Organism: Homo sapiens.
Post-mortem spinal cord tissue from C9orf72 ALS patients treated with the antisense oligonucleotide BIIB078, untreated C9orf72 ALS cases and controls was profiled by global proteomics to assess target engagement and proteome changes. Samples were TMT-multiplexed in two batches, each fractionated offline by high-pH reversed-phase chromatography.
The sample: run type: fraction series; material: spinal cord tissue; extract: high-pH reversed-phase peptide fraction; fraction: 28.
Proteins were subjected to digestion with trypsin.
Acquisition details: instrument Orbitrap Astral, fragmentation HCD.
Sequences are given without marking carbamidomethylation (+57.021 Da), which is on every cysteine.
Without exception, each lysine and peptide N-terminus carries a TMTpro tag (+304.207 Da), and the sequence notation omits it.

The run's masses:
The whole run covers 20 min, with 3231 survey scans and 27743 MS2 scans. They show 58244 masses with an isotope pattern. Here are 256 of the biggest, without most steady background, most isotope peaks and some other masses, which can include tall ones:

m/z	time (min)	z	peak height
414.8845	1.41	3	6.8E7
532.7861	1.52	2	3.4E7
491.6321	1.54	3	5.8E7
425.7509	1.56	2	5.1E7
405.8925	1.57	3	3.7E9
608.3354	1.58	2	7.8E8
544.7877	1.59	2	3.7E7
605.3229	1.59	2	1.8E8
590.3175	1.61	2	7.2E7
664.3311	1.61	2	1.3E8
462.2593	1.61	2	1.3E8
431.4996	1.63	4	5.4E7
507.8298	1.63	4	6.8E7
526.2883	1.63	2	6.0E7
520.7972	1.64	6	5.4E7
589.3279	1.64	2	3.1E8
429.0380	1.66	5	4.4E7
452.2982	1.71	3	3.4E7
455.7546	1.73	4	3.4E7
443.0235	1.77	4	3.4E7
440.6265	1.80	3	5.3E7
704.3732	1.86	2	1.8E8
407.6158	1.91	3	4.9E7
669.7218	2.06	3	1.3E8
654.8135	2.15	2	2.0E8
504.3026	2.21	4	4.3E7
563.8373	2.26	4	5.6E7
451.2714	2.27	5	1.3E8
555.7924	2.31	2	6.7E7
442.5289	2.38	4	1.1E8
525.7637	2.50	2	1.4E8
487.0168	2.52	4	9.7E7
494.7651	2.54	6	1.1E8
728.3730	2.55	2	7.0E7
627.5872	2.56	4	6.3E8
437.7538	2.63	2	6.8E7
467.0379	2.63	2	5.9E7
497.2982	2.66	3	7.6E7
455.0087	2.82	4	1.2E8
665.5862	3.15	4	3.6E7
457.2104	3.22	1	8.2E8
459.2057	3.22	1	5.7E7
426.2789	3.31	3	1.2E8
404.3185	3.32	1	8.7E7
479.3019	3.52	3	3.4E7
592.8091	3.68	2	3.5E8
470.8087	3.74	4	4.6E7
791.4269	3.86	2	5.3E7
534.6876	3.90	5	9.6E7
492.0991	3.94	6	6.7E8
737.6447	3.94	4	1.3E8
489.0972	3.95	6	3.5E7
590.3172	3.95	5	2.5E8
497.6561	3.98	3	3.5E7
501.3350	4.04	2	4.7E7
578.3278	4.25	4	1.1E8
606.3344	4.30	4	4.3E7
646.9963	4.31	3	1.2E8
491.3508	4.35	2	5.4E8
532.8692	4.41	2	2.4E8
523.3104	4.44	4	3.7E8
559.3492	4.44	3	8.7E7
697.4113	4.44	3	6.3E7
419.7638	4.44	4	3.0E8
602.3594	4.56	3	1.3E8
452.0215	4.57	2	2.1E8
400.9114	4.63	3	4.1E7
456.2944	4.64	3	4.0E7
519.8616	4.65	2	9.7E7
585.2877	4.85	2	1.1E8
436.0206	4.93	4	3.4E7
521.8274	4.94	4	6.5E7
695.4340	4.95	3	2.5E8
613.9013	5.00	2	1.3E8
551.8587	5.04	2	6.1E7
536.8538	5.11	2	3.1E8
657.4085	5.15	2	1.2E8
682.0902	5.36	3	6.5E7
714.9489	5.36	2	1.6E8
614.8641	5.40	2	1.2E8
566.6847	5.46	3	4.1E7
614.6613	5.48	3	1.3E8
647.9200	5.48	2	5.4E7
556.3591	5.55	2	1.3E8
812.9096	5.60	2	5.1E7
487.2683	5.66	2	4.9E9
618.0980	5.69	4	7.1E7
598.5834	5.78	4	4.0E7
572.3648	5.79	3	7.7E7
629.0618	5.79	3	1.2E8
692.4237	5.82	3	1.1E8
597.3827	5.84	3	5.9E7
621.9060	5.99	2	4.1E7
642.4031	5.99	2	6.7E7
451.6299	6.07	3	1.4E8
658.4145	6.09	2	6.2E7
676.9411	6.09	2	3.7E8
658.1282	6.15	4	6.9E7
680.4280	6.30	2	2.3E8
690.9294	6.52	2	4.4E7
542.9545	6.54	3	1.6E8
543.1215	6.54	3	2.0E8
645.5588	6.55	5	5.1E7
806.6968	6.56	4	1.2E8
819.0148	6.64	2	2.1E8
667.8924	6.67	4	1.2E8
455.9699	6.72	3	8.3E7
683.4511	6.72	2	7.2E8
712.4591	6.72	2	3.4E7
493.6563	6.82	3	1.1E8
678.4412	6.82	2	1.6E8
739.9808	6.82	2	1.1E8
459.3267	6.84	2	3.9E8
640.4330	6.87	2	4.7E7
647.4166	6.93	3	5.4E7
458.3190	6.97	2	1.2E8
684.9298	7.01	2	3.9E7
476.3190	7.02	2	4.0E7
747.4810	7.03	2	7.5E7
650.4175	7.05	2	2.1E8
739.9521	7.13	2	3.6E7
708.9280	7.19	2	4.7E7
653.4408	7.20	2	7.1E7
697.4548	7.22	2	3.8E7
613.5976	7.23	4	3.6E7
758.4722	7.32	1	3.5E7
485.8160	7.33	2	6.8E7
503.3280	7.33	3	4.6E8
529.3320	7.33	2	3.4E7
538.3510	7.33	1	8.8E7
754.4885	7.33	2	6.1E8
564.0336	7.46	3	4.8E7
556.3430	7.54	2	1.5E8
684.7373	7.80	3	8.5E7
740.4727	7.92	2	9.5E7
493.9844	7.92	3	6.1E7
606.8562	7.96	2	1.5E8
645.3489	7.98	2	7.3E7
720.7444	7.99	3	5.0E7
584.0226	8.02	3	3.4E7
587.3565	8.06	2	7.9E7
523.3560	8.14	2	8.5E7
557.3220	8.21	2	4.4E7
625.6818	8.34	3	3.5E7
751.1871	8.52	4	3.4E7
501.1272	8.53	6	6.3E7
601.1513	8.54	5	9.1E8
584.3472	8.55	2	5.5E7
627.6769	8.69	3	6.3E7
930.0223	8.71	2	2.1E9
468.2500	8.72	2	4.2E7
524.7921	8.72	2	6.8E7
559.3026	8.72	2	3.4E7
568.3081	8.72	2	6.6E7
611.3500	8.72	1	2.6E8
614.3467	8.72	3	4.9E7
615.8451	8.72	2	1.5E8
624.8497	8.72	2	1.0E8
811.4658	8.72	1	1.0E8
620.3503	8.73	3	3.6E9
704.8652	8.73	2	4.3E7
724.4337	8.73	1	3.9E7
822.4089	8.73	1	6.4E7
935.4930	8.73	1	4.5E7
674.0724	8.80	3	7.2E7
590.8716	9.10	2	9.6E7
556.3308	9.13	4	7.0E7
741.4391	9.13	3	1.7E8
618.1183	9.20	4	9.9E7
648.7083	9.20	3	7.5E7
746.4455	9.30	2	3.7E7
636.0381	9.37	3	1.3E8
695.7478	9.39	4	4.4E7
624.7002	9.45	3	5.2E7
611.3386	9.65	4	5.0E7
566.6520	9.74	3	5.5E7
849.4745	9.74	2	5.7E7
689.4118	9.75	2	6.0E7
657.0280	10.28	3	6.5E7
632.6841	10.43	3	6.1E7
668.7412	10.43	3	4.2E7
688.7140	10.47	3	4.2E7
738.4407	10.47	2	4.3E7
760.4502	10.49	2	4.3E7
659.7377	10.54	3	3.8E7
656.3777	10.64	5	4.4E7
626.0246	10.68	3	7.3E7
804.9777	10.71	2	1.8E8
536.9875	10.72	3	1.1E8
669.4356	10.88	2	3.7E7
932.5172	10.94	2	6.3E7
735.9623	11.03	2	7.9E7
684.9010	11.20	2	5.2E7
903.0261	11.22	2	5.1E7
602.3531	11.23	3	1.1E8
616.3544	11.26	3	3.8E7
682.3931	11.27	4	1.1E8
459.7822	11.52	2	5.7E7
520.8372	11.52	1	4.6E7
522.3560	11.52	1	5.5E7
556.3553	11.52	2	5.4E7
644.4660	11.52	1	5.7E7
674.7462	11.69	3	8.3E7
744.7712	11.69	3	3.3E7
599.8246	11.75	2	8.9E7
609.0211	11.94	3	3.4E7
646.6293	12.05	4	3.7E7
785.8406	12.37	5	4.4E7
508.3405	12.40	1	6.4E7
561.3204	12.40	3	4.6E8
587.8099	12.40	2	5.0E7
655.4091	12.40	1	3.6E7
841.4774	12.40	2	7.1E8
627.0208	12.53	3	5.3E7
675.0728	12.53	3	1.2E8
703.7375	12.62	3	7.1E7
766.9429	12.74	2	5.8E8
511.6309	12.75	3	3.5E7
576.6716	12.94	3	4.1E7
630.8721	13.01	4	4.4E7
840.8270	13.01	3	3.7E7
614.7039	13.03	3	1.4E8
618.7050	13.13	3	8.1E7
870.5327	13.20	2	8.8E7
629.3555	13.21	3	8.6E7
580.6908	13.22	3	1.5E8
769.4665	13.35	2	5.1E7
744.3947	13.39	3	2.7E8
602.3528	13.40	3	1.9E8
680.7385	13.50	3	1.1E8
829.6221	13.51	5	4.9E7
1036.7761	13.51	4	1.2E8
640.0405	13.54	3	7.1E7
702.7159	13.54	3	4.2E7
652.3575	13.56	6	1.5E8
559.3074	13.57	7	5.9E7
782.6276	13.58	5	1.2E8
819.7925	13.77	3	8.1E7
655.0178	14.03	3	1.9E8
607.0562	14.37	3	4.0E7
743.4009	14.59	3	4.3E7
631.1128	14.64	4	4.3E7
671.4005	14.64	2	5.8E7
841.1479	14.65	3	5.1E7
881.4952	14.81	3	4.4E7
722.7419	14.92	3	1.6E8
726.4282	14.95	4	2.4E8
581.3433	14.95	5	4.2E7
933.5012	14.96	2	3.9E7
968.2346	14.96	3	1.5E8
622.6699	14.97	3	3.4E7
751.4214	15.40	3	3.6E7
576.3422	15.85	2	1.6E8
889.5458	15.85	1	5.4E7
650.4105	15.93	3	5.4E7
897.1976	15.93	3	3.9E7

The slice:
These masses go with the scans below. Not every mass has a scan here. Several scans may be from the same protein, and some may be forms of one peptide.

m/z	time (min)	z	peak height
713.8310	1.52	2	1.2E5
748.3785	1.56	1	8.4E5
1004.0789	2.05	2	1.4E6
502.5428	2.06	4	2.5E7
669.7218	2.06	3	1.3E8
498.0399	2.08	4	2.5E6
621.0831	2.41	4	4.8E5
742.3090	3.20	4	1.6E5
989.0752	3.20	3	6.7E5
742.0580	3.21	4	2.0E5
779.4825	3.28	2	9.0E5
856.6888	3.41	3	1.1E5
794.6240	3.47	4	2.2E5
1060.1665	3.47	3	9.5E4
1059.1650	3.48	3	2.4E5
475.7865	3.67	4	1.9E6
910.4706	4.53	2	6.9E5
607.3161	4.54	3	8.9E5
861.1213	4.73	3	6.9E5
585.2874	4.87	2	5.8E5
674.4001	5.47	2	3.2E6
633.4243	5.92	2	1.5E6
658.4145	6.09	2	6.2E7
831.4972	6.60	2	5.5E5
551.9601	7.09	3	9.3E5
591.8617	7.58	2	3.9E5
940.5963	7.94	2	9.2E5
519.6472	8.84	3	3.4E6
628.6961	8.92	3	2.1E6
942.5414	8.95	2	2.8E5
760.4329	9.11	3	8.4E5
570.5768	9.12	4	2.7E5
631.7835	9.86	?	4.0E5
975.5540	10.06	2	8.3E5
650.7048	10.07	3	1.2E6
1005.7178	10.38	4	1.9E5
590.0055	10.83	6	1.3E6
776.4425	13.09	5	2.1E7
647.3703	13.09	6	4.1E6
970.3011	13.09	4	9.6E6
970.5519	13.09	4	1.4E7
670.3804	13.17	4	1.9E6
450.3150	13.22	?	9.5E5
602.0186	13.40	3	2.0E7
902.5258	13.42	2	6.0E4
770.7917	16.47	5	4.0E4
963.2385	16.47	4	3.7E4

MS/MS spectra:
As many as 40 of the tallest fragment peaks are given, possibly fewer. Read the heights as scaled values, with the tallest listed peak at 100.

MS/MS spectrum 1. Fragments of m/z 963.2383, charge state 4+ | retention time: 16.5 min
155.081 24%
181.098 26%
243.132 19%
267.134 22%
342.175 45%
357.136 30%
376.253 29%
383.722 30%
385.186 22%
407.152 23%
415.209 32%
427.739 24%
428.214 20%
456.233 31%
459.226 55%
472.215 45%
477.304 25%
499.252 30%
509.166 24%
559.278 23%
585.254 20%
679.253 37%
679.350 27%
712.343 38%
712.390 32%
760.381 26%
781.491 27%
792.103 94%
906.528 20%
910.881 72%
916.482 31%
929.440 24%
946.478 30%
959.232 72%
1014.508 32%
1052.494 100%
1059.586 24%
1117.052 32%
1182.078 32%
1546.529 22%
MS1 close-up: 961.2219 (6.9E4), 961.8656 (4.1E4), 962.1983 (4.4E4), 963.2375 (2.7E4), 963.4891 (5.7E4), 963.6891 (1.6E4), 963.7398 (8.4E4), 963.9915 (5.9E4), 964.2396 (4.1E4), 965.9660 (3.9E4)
Rank 1: ATYATSDFTLLELNNAANPAFNLFWAGWDRR, probability 60%; else other, probability 40%
Annotated peaks: b1 (376.253) | b2 (477.304) | y6 (760.381) | y7-17 (929.440) | y7 (946.478) | b7 (1014.508) | y19^2 (1117.052)

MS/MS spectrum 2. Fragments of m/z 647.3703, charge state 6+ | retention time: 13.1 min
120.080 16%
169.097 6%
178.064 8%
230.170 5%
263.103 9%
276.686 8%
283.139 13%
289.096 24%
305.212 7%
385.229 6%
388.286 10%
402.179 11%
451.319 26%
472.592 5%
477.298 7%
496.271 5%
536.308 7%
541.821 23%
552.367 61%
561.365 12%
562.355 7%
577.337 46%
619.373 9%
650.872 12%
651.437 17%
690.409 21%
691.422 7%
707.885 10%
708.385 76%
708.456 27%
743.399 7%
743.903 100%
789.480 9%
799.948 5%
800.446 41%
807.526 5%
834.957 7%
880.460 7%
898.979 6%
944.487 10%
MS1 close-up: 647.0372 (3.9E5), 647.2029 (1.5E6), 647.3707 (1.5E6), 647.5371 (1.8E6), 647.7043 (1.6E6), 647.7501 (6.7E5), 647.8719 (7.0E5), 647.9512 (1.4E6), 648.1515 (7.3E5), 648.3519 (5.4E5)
Rank 1: SKEEAFDAICQLVAGKEPANVGVTK isolated at M+1, probability 98%
Annotated peaks: F immonium (120.080) | PA internal (169.097) | FD internal (263.103) | y2^2 (276.686) | PAN internal (283.139) | CQ internal (289.096) | intact tag (305.212) | ICQ internal (402.179) | y1 (451.319) | b3^2 (477.298) | b4^2 (541.821) | y2 (552.367) | AGK internal (561.365) | KE internal (562.355) | b5^2 (577.337) | GKE internal (619.373) | b6^2 (650.872) | y3 (651.437) | AGKE internal (690.409) | b7^2 (708.385) | y4 (708.456) | b8^2 (743.903) | b9^2 (800.446) | y5 (807.526) | b10^2 (880.460) | b11^2 (944.487)

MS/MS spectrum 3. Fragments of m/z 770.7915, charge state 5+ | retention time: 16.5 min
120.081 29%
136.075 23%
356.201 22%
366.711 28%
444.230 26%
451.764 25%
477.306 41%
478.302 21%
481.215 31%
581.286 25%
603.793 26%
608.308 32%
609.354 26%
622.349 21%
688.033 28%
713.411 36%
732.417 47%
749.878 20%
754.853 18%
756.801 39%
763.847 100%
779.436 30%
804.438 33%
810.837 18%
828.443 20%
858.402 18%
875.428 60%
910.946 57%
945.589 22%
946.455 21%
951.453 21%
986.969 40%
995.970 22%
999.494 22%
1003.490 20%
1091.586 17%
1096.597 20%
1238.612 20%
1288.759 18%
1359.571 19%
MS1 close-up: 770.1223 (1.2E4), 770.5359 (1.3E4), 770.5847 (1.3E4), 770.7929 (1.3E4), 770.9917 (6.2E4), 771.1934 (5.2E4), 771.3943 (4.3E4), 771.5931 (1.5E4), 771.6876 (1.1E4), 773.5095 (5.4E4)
Rank 1: ATYATSDFTLLELNNAANPAFNLFWAGWDRR, probability 60%; else other, probability 40%
Annotated peaks: F immonium (120.081) | Y immonium (136.075) | b3-18 (622.349) | y14^2 (875.428) | y15^2 (910.946) | y7 (946.455) | y17^2 (1003.490)

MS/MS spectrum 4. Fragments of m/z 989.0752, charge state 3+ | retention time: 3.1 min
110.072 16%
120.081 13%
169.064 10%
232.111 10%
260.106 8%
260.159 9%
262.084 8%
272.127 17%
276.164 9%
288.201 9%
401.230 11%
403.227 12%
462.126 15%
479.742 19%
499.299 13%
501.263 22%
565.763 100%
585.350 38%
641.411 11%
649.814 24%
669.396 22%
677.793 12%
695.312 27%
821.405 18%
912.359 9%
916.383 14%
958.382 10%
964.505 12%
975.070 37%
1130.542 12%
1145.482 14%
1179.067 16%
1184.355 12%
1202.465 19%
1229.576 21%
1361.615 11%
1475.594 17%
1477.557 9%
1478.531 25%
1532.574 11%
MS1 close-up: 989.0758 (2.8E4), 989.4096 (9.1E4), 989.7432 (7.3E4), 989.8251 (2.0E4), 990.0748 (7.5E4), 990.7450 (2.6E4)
Rank 1: GHGLCEDGVCVCDAGYSGEDCSTR, probability 90%
Annotated peaks: H immonium (110.072) | y2 (276.164) | CEDG internal (462.126) | b6^2 (479.742) | b2 (499.299) | b8^2 (565.763) | b4 (669.396) | b10^2 (695.312) | b8 (1130.542) | y11 (1202.465) | b9 (1229.576) | y13 (1477.557)

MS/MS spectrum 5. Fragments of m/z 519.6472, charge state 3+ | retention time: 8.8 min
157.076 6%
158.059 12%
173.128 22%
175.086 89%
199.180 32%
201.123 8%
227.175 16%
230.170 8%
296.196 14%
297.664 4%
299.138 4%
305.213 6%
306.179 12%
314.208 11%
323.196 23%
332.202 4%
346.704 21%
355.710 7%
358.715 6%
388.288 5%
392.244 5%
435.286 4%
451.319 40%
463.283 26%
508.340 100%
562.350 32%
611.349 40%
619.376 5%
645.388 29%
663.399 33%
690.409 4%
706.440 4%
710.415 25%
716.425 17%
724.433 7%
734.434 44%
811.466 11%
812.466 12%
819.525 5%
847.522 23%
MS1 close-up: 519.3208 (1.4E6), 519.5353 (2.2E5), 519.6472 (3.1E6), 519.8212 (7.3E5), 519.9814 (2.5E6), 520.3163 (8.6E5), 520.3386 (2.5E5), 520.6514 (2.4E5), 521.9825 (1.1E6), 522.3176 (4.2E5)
Rank 1: TNITLVCK, probability 40%; else other, probability 60%
Annotated peaks: TLV-18 internal (296.196) | y2-17^2 (297.664) | intact tag (305.213) | y2^2 (306.179) | TLV internal (314.208) | y3^2 (355.710) | y1 (451.319) | y2 (611.349) | a4 (706.440) | y3 (710.415) | b4-18 (716.425) | b4 (734.434) | a5 (819.525) | b5 (847.522)

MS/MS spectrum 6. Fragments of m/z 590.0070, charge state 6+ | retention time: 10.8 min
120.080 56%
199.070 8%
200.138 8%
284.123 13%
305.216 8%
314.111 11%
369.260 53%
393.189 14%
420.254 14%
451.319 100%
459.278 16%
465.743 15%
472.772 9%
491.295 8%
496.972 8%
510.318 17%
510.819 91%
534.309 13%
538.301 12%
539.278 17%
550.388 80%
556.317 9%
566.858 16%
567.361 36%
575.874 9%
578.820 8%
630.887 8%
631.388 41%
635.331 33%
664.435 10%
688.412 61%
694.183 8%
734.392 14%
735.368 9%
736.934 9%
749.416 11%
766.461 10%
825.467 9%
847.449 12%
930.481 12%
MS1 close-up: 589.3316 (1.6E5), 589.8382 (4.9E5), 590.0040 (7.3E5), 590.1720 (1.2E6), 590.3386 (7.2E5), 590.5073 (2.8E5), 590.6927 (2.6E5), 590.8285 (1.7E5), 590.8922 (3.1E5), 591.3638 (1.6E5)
Rank 1: KPADLQNLAPGTHPPFITFNSEVK isolated at M+1, probability 90%
Annotated peaks: F immonium (120.080) | PAD internal (284.123) | intact tag (305.216) | b1^2 (369.260) | PGTH internal (393.189) | y1 (451.319) | b4^2 (510.819) | y2 (550.388) | b5^2 (567.361) | b6^2 (631.388) | b7^2 (688.412) | y4 (766.461)

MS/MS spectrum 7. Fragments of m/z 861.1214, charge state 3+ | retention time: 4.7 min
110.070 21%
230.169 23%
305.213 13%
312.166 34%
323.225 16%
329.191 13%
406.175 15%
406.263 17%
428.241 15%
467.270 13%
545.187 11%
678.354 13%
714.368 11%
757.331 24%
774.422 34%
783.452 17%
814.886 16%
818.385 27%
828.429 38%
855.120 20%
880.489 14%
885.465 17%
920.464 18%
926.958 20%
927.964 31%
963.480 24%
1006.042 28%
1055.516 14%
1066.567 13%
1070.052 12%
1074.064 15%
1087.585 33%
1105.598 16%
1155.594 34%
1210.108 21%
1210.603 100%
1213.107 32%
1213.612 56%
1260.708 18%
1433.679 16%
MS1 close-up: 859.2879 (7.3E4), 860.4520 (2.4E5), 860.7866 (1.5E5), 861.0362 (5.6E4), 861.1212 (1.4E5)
Rank 1: EEEEGKDIEEGAIVNPGR isolated at M+2, probability 60%; else other, probability 40%
Annotated peaks: intact tag (305.213) | y3-17 (312.166) | y3 (329.191) | a1 (406.263) | y8 (783.452)

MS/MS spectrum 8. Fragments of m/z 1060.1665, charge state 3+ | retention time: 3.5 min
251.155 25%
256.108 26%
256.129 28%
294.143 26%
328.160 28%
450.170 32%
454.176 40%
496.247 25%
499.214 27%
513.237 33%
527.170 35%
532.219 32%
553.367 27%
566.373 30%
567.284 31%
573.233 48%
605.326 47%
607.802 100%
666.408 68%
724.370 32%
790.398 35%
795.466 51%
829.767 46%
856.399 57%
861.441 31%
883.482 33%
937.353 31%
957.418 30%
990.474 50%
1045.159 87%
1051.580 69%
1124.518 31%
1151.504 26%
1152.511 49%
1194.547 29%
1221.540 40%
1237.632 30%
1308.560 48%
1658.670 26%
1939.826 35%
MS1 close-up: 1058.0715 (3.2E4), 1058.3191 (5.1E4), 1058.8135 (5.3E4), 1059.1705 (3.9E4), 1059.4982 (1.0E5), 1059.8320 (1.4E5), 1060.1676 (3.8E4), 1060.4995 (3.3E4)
Rank 1: NDAGQAECSCQVTVDDAPASENTK isolated at M+3, probability 90%
Annotated peaks: PAS internal (256.129) | AGQA internal (328.160) | PASEN internal (499.214) | b3 (605.326) | y3 (666.408) | b5 (790.398) | y4 (795.466) | b6 (861.441) | b7 (990.474) | b15 (1939.826)

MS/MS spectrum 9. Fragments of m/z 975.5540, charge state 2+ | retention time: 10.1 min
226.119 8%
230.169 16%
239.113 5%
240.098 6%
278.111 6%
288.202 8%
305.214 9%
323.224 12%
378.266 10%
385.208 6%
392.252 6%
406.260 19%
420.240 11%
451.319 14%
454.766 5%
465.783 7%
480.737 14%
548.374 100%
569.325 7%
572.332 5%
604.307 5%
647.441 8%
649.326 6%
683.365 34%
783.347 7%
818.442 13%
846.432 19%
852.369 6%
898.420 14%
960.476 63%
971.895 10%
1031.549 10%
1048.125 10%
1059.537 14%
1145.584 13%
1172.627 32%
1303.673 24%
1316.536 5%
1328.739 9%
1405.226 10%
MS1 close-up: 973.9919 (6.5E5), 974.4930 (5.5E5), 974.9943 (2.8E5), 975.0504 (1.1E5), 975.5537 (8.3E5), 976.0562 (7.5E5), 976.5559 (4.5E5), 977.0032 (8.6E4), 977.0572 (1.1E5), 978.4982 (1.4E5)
Rank 1: TYNYNVLMVPK, probability 99%
Annotated peaks: YN internal (278.111) | intact tag (305.214) | a1 (378.266) | b1 (406.260) | y1 (451.319) | y2 (548.374) | b2 (569.325) | y3 (647.441) | b3 (683.365) | a4 (818.442) | b4 (846.432) | b5 (960.476) | a6 (1031.549) | b6 (1059.537) | b7 (1172.627) | b8 (1303.673)

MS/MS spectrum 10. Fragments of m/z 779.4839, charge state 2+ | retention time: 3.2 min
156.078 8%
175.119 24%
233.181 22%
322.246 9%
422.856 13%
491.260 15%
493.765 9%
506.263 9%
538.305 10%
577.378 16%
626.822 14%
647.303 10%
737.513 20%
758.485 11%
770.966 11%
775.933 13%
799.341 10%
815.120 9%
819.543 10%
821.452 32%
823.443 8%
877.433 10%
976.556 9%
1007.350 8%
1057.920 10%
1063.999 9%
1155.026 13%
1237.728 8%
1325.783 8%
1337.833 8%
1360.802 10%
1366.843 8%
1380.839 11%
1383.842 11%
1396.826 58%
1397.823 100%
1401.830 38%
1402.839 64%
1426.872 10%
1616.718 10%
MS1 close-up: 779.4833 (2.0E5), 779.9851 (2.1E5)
Rank 1: KPVSSYLR, probability 90%
Annotated peaks: y1 (175.119) | y4 (538.305) | b1 (737.513) | parent-17^2 (770.966) | y7 (821.452) | b7-17 (1366.843) | b7 (1383.842)

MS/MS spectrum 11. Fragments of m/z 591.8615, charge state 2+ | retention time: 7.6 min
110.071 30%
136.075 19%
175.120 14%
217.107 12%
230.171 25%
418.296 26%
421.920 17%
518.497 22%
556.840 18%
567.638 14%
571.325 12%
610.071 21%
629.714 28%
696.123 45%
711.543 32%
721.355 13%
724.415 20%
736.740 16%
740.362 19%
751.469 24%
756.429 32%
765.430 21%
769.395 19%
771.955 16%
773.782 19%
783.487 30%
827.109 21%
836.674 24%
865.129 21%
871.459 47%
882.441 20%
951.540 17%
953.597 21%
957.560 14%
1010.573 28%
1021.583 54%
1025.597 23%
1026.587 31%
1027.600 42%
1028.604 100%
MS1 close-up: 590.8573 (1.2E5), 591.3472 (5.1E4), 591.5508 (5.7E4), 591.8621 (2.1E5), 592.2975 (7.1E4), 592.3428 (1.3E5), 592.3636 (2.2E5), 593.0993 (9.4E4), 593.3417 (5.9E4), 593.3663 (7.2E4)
Rank 1: LLYGLSGR, probability 40%; else other, probability 60%
Annotated peaks: Y immonium (136.075) | y1 (175.120) | b1 (418.296) | b4 (751.469) | y7 (765.430)

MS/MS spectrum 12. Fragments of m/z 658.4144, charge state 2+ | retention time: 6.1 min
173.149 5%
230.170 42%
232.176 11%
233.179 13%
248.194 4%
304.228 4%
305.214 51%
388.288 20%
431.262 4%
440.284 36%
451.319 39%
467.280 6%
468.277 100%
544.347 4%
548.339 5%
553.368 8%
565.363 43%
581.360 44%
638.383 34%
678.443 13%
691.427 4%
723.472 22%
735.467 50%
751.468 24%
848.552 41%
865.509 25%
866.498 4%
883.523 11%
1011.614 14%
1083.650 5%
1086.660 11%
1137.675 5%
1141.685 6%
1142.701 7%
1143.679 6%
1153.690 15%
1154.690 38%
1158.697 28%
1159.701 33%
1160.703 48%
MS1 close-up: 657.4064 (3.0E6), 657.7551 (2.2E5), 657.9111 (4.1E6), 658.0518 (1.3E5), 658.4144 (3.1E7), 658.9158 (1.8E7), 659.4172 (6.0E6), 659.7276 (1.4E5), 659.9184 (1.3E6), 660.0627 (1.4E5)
Rank 1: YGLLGGK, probability 55%; else YLGLGGK, probability 30%; else other, probability 15%
Two adjacent residues could be the other way round.
Annotated peaks (top candidate): intact tag (305.214) | a1 (440.284) | y1 (451.319) | b1 (468.277) | y3-17 (548.339) | y3 (565.363) | b3 (638.383) | y4 (678.443) | a4 (723.472) | b4 (751.468) | y6 (848.552) | b6 (865.509)

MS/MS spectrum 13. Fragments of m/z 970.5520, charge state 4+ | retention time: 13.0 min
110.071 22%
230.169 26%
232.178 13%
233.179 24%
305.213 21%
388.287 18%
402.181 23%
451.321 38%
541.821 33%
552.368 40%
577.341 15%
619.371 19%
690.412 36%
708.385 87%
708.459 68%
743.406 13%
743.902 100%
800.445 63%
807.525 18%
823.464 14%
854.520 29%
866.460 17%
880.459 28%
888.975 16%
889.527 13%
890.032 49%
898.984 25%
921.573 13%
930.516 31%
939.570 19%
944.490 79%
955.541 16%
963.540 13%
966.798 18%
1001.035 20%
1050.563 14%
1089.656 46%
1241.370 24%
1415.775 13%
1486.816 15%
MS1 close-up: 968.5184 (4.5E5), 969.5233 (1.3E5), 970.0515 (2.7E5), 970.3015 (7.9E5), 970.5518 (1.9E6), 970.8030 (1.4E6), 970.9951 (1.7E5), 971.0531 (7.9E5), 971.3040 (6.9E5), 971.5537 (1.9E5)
Rank 1: SKEEAFDAICQLVAGKEPANVGVTK isolated at M+1, probability 99%
Annotated peaks: intact tag (305.213) | ICQ internal (402.181) | y1 (451.321) | b4^2 (541.821) | y2 (552.368) | b5^2 (577.341) | GKE internal (619.371) | AGKE internal (690.412) | b7^2 (708.385) | y4 (708.459) | b8^2 (743.902) | b9^2 (800.445) | y5 (807.525) | y11^2 (854.520) | b10^2 (880.459) | y12^2 (890.032) | y6 (921.573) | b17^3 (930.516) | y13^2 (939.570) | b11^2 (944.490) | b12^2 (1001.035) | b13^2 (1050.563) | y8 (1089.656) | b7 (1415.775) | b8 (1486.816)

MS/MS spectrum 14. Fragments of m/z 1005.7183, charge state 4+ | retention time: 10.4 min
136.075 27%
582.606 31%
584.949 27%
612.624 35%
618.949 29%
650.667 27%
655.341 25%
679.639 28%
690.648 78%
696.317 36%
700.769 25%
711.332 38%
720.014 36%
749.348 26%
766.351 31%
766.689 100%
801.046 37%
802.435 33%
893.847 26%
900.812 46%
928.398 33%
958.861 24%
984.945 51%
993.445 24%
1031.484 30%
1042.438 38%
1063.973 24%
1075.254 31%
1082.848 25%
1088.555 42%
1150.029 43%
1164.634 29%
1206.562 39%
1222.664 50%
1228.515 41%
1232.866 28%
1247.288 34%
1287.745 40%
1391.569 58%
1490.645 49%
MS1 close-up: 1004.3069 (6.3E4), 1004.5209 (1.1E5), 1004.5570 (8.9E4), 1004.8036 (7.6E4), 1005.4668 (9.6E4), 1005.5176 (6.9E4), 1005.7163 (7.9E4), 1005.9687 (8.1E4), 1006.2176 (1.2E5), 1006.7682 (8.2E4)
Rank 1: M[Oxidation]YFLTAHHCGMGTASTAASIVVYWNYQNSTCR isolated at M+2, probability 85%; else MYFLTAHHCGM[Oxidation]GTASTAASIVVYWNYQNSTCR isolated at M+2, probability 5%
The fragments leave the site open.
Annotated peaks (top candidate): Y immonium (136.075) | b16^3 (696.317) | b17^3 (720.014) | y7 (928.398) | b15^2 (993.445) | y8 (1042.438) | y9 (1228.515) | y10 (1391.569) | y11 (1490.645)

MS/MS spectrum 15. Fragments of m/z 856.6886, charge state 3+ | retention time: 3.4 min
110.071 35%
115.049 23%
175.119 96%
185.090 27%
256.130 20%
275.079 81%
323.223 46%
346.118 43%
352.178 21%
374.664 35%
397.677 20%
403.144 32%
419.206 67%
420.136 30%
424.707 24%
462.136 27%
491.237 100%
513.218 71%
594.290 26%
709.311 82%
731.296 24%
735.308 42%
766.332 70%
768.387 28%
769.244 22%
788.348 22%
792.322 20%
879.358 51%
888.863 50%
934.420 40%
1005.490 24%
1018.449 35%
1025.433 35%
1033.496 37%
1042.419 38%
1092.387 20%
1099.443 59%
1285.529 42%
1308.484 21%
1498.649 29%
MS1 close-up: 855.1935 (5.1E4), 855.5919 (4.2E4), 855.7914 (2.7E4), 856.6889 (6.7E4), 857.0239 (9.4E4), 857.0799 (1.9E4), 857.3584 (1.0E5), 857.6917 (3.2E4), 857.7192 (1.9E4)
Rank 1: CEN[Deamidated]GVCVCNAGYSGEDCGVR, probability 99%
Annotated peaks: y1 (175.119) | CNA internal (346.118) | CVC internal (420.136) | y4 (491.237) | b2 (594.290) | b3 (709.311) | y6 (735.308) | b4 (766.332) | y7 (792.322) | y8 (879.358) | b6 (1025.433) | y9 (1042.419) | y10 (1099.443)

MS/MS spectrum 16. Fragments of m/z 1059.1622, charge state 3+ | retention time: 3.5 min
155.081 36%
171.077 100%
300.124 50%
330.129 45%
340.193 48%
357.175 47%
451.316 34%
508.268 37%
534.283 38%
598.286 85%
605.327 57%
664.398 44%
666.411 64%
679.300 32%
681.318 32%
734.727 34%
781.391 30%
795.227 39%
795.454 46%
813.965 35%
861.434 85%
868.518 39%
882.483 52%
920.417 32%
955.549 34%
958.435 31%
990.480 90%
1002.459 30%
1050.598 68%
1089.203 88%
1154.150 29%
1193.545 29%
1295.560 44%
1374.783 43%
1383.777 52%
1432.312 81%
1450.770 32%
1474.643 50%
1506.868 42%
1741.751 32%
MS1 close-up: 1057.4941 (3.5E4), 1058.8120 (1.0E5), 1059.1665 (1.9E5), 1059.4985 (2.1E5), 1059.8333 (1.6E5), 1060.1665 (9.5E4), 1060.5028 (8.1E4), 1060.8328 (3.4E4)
Rank 1: NDAGQAECSCQVTVDDAPASENTK, probability 90%
Annotated peaks: VDD internal (330.129) | y1 (451.316) | b2 (534.283) | b3 (605.327) | y3 (666.411) | y4 (795.454) | b6 (861.434) | y5 (882.483) | b7 (990.480) | y19^2 (1193.545)

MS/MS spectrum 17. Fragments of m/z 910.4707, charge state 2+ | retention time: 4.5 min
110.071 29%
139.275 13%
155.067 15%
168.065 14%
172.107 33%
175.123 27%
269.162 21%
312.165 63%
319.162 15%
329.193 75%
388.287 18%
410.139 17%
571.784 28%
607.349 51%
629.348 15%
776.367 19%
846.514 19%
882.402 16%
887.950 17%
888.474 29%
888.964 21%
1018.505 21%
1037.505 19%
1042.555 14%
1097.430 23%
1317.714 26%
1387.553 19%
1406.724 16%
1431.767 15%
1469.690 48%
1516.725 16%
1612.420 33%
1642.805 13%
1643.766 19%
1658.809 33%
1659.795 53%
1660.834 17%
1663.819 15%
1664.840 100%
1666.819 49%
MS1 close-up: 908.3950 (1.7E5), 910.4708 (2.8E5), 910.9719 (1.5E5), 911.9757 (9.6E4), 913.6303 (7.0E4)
Rank 1: GEESEVTVGGLEPGR, probability 60%; else other, probability 40%
Annotated peaks: y3-17 (312.165) | y3 (329.193) | b7-18 (1018.505)

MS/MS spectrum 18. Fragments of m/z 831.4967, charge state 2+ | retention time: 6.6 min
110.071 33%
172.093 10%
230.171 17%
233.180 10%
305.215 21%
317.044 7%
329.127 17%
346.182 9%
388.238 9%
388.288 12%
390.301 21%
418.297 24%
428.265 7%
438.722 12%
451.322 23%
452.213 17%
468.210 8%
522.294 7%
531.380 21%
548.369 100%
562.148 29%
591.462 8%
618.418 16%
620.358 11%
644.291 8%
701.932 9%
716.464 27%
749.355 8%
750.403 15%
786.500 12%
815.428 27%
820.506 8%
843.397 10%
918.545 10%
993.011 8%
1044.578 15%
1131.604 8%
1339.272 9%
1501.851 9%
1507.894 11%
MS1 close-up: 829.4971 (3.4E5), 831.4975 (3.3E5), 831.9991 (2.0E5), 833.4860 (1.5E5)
Rank 1: LLSPACPAPK, probability 99%
Annotated peaks: intact tag (305.215) | PAC internal (329.127) | a1 (390.301) | b1 (418.297) | y1 (451.322) | b2 (531.380) | y2 (548.369) | b3 (618.418) | y4 (716.464) | b5 (786.500) | y7 (1044.578) | y8 (1131.604)

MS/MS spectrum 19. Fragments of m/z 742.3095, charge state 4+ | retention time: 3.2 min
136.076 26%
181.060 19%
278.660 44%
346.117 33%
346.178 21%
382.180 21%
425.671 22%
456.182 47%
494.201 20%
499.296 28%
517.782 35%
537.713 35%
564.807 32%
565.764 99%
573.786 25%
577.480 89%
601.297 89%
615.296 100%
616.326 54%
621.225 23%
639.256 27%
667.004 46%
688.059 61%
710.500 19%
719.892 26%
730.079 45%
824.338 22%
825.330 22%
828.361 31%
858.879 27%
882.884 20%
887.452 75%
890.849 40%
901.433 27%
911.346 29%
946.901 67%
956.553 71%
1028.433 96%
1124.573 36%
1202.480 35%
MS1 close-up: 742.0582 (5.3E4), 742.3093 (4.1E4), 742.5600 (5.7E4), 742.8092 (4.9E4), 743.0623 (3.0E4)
Rank 1: GHGLCEDGVCVCDAGYSGEDCSTR isolated at M+1, probability 90%
Annotated peaks: Y immonium (136.076) | b3^2 (278.660) | y3-17 (346.178) | y8^2 (456.182) | b2 (499.296) | y9^2 (537.713) | b8^2 (565.764) | b9^2 (615.296) | y5-17 (621.225) | y8 (911.346) | y11 (1202.480)

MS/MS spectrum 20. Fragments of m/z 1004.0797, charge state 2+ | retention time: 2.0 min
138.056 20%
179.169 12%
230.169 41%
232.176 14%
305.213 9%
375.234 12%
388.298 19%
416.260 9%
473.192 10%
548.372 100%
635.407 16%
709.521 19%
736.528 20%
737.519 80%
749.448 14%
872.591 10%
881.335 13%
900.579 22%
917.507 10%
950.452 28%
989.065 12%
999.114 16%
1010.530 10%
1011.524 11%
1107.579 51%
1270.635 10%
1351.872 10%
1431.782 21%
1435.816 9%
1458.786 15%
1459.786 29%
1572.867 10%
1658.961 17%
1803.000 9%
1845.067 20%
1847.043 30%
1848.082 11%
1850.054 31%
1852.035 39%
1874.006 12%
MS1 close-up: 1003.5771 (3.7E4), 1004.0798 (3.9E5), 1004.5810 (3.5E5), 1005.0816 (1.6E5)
Rank 1: KYPTCNSPK, probability 99%
Annotated peaks: intact tag (305.213) | y2 (548.372) | y3 (635.407) | a1 (709.521) | b1 (737.519) | y4 (749.448) | a2 (872.591) | b2 (900.579) | y6 (1010.530) | y7 (1107.579) | y8 (1270.635) | b7 (1459.786)

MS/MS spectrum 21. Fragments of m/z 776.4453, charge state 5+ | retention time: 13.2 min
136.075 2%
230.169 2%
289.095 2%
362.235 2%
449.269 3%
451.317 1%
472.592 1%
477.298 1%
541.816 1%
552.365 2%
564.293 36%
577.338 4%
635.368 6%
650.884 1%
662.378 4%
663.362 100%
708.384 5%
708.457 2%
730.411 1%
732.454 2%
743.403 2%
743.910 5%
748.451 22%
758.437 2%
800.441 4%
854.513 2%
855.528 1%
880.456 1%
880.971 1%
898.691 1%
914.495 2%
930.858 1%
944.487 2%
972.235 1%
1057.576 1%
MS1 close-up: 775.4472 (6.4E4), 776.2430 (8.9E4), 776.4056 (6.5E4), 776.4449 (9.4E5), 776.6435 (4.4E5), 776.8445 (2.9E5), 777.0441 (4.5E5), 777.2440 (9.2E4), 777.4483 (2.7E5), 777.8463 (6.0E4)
Rank 1: SKEEAFDAICQLVAGKEPANVGVTK, probability 90%
Annotated peaks: y1 (451.317) | b3^2 (477.298) | b4^2 (541.816) | y2 (552.365) | b5^2 (577.338) | b7^2 (708.384) | y4 (708.457) | b8^2 (743.910) | b9^2 (800.441) | y11^2 (854.513) | b10^2 (880.456) | b11^2 (944.487) | b21^3 (1057.576)

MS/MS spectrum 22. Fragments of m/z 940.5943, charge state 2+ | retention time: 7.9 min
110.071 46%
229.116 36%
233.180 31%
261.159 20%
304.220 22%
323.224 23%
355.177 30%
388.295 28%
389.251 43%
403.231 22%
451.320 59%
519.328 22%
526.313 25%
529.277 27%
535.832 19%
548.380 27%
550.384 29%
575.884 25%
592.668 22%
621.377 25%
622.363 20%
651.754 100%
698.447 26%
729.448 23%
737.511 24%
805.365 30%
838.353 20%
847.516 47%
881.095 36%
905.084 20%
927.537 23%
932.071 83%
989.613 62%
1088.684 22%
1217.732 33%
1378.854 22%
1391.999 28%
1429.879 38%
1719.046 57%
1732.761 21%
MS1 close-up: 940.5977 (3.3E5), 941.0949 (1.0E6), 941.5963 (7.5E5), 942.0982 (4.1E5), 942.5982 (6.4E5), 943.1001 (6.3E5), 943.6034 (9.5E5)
Rank 1: KFGFELVK, probability 99%
Annotated peaks: y1 (451.320) | b4-18^2 (535.832) | y2 (550.384) | b1 (737.511) | parent-17^2 (932.071) | b4 (1088.684) | b5 (1217.732) | b7 (1429.879)

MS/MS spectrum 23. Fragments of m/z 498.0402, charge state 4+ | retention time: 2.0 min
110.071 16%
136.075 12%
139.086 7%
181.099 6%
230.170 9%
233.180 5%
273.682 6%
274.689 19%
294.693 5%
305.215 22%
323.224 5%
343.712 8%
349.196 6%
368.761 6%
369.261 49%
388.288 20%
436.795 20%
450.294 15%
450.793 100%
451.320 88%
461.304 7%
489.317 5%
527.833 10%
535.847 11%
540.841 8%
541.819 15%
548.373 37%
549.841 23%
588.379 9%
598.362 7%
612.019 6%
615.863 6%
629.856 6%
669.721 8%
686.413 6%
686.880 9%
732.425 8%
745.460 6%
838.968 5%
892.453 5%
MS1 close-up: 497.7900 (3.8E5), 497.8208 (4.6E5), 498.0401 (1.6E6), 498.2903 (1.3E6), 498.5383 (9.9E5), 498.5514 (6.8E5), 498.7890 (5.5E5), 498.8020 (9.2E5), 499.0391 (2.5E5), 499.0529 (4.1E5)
Rank 1: KYPTCNS[Dehydrated]PK, probability 70%; else KYPT[Dehydrated]CNSPK, probability 15%
The fragments leave the site open.
Annotated peaks (top candidate): Y immonium (136.075) | y2^2 (274.689) | intact tag (305.215) | b1^2 (369.261) | b2^2 (450.793) | y1 (451.320) | b4-18^2 (540.841) | y2 (548.373) | b4^2 (549.841) | b5^2 (629.856) | b6^2 (686.880)

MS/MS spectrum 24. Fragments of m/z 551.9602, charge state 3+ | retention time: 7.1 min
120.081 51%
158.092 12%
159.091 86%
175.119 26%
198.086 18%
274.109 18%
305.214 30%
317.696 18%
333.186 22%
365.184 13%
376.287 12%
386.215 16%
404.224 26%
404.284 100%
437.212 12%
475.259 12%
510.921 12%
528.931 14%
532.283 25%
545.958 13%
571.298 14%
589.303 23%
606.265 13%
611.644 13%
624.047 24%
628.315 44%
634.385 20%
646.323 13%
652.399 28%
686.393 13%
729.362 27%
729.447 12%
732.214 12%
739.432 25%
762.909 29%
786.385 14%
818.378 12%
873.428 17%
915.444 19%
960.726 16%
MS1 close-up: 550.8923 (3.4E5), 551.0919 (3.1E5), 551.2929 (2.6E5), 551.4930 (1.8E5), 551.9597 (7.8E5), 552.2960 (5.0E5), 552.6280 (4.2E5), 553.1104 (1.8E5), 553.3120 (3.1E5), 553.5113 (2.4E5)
Rank 1: VFTSWT[Dehydrated]GGGAAASR, probability 80%; else other, probability 20%
Annotated peaks: F immonium (120.081) | y1-17 (158.092) | W immonium (159.091) | y1 (175.119) | T[Dehydrated]GG internal (198.086) | intact tag (305.214) | y3 (333.186) | y9^2 (365.184) | a1 (376.287) | y4-18 (386.215) | y4 (404.224) | b1 (404.284) | y5 (475.259) | y6 (532.283) | parent-18^3 (545.958) | y7-18 (571.298) | y7 (589.303) | y8-18 (628.315) | b3-18 (634.385) | y8 (646.323) | b3 (652.399) | y9 (729.362) | b4 (739.432) | y10 (915.444)

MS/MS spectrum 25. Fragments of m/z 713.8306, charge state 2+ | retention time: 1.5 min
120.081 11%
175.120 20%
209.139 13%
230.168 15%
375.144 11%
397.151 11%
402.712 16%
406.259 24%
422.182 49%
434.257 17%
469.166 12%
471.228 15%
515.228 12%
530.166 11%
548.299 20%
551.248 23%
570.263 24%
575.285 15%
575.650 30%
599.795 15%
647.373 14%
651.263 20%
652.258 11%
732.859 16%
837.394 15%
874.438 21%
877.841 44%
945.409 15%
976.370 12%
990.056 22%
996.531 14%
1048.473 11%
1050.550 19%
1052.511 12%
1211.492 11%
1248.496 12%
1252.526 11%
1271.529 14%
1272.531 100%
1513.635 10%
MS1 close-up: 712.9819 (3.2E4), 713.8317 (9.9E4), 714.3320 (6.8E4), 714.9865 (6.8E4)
Rank 1: ENVEGGDCSR, probability 99%
Annotated peaks: y1 (175.120) | a1 (406.259) | y3 (422.182) | b1 (434.257) | b2 (548.299) | b3 (647.373) | y6 (651.263) | y9-17 (976.370) | b9 (1252.526)

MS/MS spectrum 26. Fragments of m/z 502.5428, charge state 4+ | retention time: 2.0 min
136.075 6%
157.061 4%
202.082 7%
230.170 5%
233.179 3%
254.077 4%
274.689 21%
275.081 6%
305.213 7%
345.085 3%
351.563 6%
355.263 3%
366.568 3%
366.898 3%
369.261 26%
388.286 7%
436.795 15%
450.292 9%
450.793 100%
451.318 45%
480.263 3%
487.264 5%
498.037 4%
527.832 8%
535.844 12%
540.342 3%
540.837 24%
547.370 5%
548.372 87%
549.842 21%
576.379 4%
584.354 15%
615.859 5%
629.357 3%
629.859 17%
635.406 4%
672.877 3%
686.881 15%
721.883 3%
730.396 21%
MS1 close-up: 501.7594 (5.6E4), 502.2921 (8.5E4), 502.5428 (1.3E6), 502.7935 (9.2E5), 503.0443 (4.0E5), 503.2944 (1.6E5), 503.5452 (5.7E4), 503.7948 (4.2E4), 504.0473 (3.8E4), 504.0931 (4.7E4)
Rank 1: KYPTCNSPK, probability 99%
Annotated peaks: Y immonium (136.075) | NS internal (202.082) | y2^2 (274.689) | CN internal (275.081) | intact tag (305.213) | b1^2 (369.261) | b2^2 (450.793) | y1 (451.318) | parent-18^4 (498.037) | b4-18^2 (540.837) | y2 (548.372) | b4^2 (549.842) | b5^2 (629.859) | y3 (635.406) | b6^2 (686.881) | b7-17^2 (721.883) | b7^2 (730.396)

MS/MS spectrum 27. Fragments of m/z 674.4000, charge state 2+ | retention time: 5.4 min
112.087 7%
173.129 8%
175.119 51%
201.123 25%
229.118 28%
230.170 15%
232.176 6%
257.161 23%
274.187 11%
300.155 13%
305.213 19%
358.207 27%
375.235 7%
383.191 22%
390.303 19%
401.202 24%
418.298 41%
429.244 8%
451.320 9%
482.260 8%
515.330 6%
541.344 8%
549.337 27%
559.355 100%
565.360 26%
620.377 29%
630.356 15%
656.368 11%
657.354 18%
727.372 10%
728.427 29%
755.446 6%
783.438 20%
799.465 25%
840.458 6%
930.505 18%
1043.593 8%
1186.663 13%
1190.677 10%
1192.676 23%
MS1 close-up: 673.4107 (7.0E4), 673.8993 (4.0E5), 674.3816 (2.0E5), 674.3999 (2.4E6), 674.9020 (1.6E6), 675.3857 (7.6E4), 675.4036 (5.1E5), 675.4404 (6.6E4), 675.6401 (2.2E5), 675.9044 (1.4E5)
Rank 1: LMAYGGK, probability 99%
Annotated peaks: intact tag (305.213) | a1 (390.303) | b1 (418.298) | y1 (451.320) | b2 (549.337) | y3 (565.360) | b3 (620.377) | y4 (728.427) | a4 (755.446) | b4 (783.438) | y5 (799.465) | b5 (840.458) | y6 (930.505)

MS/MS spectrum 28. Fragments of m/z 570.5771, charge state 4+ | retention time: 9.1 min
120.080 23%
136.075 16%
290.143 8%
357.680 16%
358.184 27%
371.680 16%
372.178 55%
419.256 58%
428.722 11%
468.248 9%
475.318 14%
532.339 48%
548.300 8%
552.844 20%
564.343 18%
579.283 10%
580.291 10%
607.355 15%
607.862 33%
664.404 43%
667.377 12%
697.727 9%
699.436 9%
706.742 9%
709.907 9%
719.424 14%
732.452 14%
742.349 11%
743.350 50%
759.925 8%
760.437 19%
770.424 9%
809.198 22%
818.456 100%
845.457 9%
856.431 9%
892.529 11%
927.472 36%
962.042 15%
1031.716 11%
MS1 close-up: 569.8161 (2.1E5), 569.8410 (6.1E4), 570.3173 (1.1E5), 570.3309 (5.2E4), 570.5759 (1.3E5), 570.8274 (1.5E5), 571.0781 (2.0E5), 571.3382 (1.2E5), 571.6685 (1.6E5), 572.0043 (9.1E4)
Rank 1: NIPMSVNDIVKPGMR, probability 90%
Annotated peaks: b1 (419.256) | b2 (532.339) | y7^2 (552.844) | y9^2 (667.377) | b4 (760.437) | y5 (892.529)

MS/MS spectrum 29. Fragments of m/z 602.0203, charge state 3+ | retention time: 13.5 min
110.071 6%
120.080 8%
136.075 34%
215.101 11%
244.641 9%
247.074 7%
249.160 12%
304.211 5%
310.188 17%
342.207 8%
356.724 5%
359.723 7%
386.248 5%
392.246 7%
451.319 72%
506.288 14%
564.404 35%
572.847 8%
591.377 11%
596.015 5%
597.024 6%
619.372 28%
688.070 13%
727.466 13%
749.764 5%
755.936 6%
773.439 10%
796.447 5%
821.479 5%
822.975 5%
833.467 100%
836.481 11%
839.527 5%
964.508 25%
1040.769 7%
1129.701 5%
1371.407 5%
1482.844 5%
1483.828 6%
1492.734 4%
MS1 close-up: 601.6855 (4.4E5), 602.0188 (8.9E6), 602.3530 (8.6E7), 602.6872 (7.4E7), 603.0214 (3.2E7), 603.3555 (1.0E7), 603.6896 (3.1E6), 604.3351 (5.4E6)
Rank 1: SNIVDMLYLK, probability 99%
Annotated peaks: Y immonium (136.075) | VD internal (215.101) | DM internal (247.074) | b1 (392.246) | y1 (451.319) | b2 (506.288) | y2 (564.404) | a3 (591.377) | parent-18^3 (596.015) | b3 (619.372) | y3 (727.466) | b5 (833.467) | b6 (964.508)

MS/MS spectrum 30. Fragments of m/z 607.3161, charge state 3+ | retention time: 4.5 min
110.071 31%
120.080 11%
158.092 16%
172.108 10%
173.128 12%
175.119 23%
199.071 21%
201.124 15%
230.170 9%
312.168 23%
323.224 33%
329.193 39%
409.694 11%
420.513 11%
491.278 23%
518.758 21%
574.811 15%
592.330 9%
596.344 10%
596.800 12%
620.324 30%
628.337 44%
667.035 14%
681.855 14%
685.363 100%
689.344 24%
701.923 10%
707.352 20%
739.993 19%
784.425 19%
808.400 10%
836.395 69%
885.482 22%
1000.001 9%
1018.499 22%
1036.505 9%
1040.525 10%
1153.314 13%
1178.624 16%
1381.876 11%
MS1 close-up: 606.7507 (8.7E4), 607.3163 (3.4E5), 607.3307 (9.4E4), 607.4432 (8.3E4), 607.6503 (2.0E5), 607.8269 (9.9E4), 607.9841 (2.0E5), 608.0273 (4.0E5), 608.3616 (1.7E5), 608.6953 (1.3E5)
Rank 1: GEESEVTVGGLEPGR, probability 99%
Annotated peaks: y1-17 (158.092) | VT-28 internal (173.128) | y1 (175.119) | VT internal (201.124) | y3-17 (312.168) | y3 (329.193) | b2 (491.278) | a3 (592.330) | b3 (620.324) | y6 (628.337) | y7 (685.363) | b4-18 (689.344) | b4 (707.352) | y8 (784.425) | a5 (808.400) | b5 (836.395) | y9 (885.482) | b7-18 (1018.499) | b7 (1036.505)

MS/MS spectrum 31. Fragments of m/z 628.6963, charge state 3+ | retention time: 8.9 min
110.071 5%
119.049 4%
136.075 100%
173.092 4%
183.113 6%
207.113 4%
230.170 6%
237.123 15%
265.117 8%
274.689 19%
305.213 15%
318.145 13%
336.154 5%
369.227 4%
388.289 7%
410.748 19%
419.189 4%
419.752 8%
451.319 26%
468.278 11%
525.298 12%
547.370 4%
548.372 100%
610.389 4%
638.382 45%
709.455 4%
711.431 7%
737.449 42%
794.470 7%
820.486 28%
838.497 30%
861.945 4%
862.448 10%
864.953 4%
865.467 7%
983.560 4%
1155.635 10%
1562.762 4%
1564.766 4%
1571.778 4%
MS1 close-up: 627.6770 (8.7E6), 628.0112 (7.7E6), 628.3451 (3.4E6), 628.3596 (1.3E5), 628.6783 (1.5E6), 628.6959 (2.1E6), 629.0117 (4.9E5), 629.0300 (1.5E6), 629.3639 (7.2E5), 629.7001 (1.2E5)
Rank 1: YGLVTYATYPK, probability 99%
Annotated peaks: Y immonium (136.075) | AT internal (173.092) | TY-28 internal (237.123) | TY internal (265.117) | y2^2 (274.689) | intact tag (305.213) | TYA-18 internal (318.145) | TYA internal (336.154) | y1 (451.319) | b1 (468.278) | b2 (525.298) | y2 (548.372) | a3 (610.389) | b3 (638.382) | a4 (709.455) | y3 (711.431) | b4 (737.449) | y4-18 (794.470) | b5-18 (820.486) | b5 (838.497) | b8-18 (1155.635)

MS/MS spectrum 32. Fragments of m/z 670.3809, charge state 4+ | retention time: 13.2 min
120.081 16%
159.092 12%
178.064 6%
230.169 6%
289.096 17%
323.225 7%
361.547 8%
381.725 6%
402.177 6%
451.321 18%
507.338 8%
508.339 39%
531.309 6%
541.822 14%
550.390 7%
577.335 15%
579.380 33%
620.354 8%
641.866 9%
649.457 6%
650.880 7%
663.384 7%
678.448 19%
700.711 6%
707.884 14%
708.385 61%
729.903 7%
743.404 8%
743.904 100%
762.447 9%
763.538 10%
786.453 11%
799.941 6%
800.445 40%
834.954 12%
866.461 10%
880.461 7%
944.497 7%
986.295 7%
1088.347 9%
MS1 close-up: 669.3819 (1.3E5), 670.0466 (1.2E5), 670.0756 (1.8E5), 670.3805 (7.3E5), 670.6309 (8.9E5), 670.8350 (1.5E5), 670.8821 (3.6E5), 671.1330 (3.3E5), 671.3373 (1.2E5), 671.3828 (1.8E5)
Compared with scan 21, this peptide measures about 1199.70 Da lighter. Shared peaks include scan 21's b4^2, b5^2, b7^2, b8^2, b9^2, b10^2, b11^2 and y1.
Rank 1: SKEEAFDAICQLVAGK, probability 99%
Annotated peaks: F immonium (120.081) | CQ internal (289.096) | ICQ internal (402.177) | y1 (451.321) | y2 (508.339) | b4^2 (541.822) | b5^2 (577.335) | y3 (579.380) | b6-18^2 (641.866) | b6^2 (650.880) | y4 (678.448) | b7^2 (708.385) | b8^2 (743.904) | b9^2 (800.445) | b10^2 (880.461) | b11^2 (944.497)

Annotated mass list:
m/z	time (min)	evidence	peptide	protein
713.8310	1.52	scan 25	ENVEGGDCSR	LAMA2
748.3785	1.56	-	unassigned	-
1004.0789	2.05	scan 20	KYPTCNSPK	PTPRZ1
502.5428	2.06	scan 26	KYPTCNSPK	PTPRZ1
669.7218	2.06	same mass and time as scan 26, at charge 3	KYPTCNSPK	PTPRZ1
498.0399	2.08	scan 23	KYPTCNS[Dehydrated]PK (site uncertain)	PTPRZ1
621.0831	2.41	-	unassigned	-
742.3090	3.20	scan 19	GHGLCEDGVCVCDAGYSGEDCSTR isolated at M+1	TNXB
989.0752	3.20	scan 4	GHGLCEDGVCVCDAGYSGEDCSTR	TNXB
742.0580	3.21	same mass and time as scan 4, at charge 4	GHGLCEDGVCVCDAGYSGEDCSTR	TNXB
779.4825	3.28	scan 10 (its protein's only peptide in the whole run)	KPVSSYLR	TFAM (rests on one peptide)
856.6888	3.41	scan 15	CEN[Deamidated]GVCVCNAGYSGEDCGVR	TNXB
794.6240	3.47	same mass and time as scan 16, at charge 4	NDAGQAECSCQVTVDDAPASENTK	MYLK
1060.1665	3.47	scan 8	NDAGQAECSCQVTVDDAPASENTK isolated at M+3	MYLK
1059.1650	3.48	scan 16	NDAGQAECSCQVTVDDAPASENTK	MYLK
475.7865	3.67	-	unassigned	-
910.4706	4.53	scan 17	GEESEVTVGGLEPGR (uncertain)	TNXB, if the peptide is right
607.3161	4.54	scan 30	GEESEVTVGGLEPGR	TNXB
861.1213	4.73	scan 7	EEEEGKDIEEGAIVNPGR isolated at M+2 (uncertain)	PTPRZ1, if the peptide is right
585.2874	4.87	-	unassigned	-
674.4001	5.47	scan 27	LMAYGGK	LAMA2 (or a close relative)
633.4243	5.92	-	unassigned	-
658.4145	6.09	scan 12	YGLLGGK (uncertain)	TNXB, if the peptide is right
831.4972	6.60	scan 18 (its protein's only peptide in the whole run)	LLSPACPAPK	PPP6R2 (rests on one peptide)
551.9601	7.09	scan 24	VFTSWT[Dehydrated]GGGAAASR (uncertain)	Protease 1 (P15636) of Achromobacter lyticus, a contaminant, if the peptide is right
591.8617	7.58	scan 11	LLYGLSGR (only a guess)	TNXB, if the peptide is right
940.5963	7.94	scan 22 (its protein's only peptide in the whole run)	KFGFELVK	RRP12 (rests on one peptide)
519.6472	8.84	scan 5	TNITLVCK (only a guess)	-
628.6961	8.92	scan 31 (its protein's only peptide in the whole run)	YGLVTYATYPK	CFB (rests on one peptide)
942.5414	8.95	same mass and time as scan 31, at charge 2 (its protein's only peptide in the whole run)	YGLVTYATYPK	CFB (rests on one peptide)
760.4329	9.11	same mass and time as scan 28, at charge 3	NIPMSVNDIVKPGMR	DNAJB4
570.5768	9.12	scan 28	NIPMSVNDIVKPGMR	DNAJB4
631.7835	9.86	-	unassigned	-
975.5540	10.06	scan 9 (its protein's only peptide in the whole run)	TYNYNVLMVPK	SLC4A1 (rests on one peptide)
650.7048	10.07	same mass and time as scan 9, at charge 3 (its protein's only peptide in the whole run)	TYNYNVLMVPK	SLC4A1 (rests on one peptide)
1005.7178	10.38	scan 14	M[Oxidation]YFLTAHHCGMGTASTAASIVVYWNYQNSTCR isolated at M+2 (site uncertain)	Protease 1 (P15636) of Achromobacter lyticus, a contaminant
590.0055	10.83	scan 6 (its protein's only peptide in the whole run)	KPADLQNLAPGTHPPFITFNSEVK isolated at M+1	CLIC4 (rests on one peptide)
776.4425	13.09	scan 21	SKEEAFDAICQLVAGKEPANVGVTK	TPPP3
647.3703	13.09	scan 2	SKEEAFDAICQLVAGKEPANVGVTK isolated at M+1	TPPP3
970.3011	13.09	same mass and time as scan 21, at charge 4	SKEEAFDAICQLVAGKEPANVGVTK	TPPP3
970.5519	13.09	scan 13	SKEEAFDAICQLVAGKEPANVGVTK isolated at M+1	TPPP3
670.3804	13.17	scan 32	SKEEAFDAICQLVAGK	TPPP3
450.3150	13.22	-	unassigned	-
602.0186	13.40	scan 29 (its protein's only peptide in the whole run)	SNIVDMLYLK	CNNM3 (rests on one peptide)
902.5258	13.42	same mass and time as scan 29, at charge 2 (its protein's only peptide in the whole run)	SNIVDMLYLK	CNNM3 (rests on one peptide)
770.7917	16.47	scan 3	ATYATSDFTLLELNNAANPAFNLFWAGWDRR (uncertain)	Protease 1 (P15636) of Achromobacter lyticus, a contaminant, if the peptide is right
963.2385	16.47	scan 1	ATYATSDFTLLELNNAANPAFNLFWAGWDRR (uncertain)	Protease 1 (P15636) of Achromobacter lyticus, a contaminant, if the peptide is right

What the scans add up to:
- Scans 2, 13, 21 and 32: 2 peptides of Tubulin polymerization-promoting protein family member 3 (TPPP3, Q9BW30). These scans cover residues 91-115 of its 176 residues.
- Scans 4, 15, 19 and 30: 3 peptides of Tenascin-X (TNXB, P22105). These scans cover residues 445-464, 534-557 and 2143-2157 of its 4244 residues. Scans 11, 12 and 17 may belong here too.
- Scans 25 and 27: 2 peptides of Laminin subunit alpha-2 (LAMA2, P24043). These scans cover residues 490-499 and 1246-1252 of its 3122 residues. 1 of the peptides could also come from a close relative.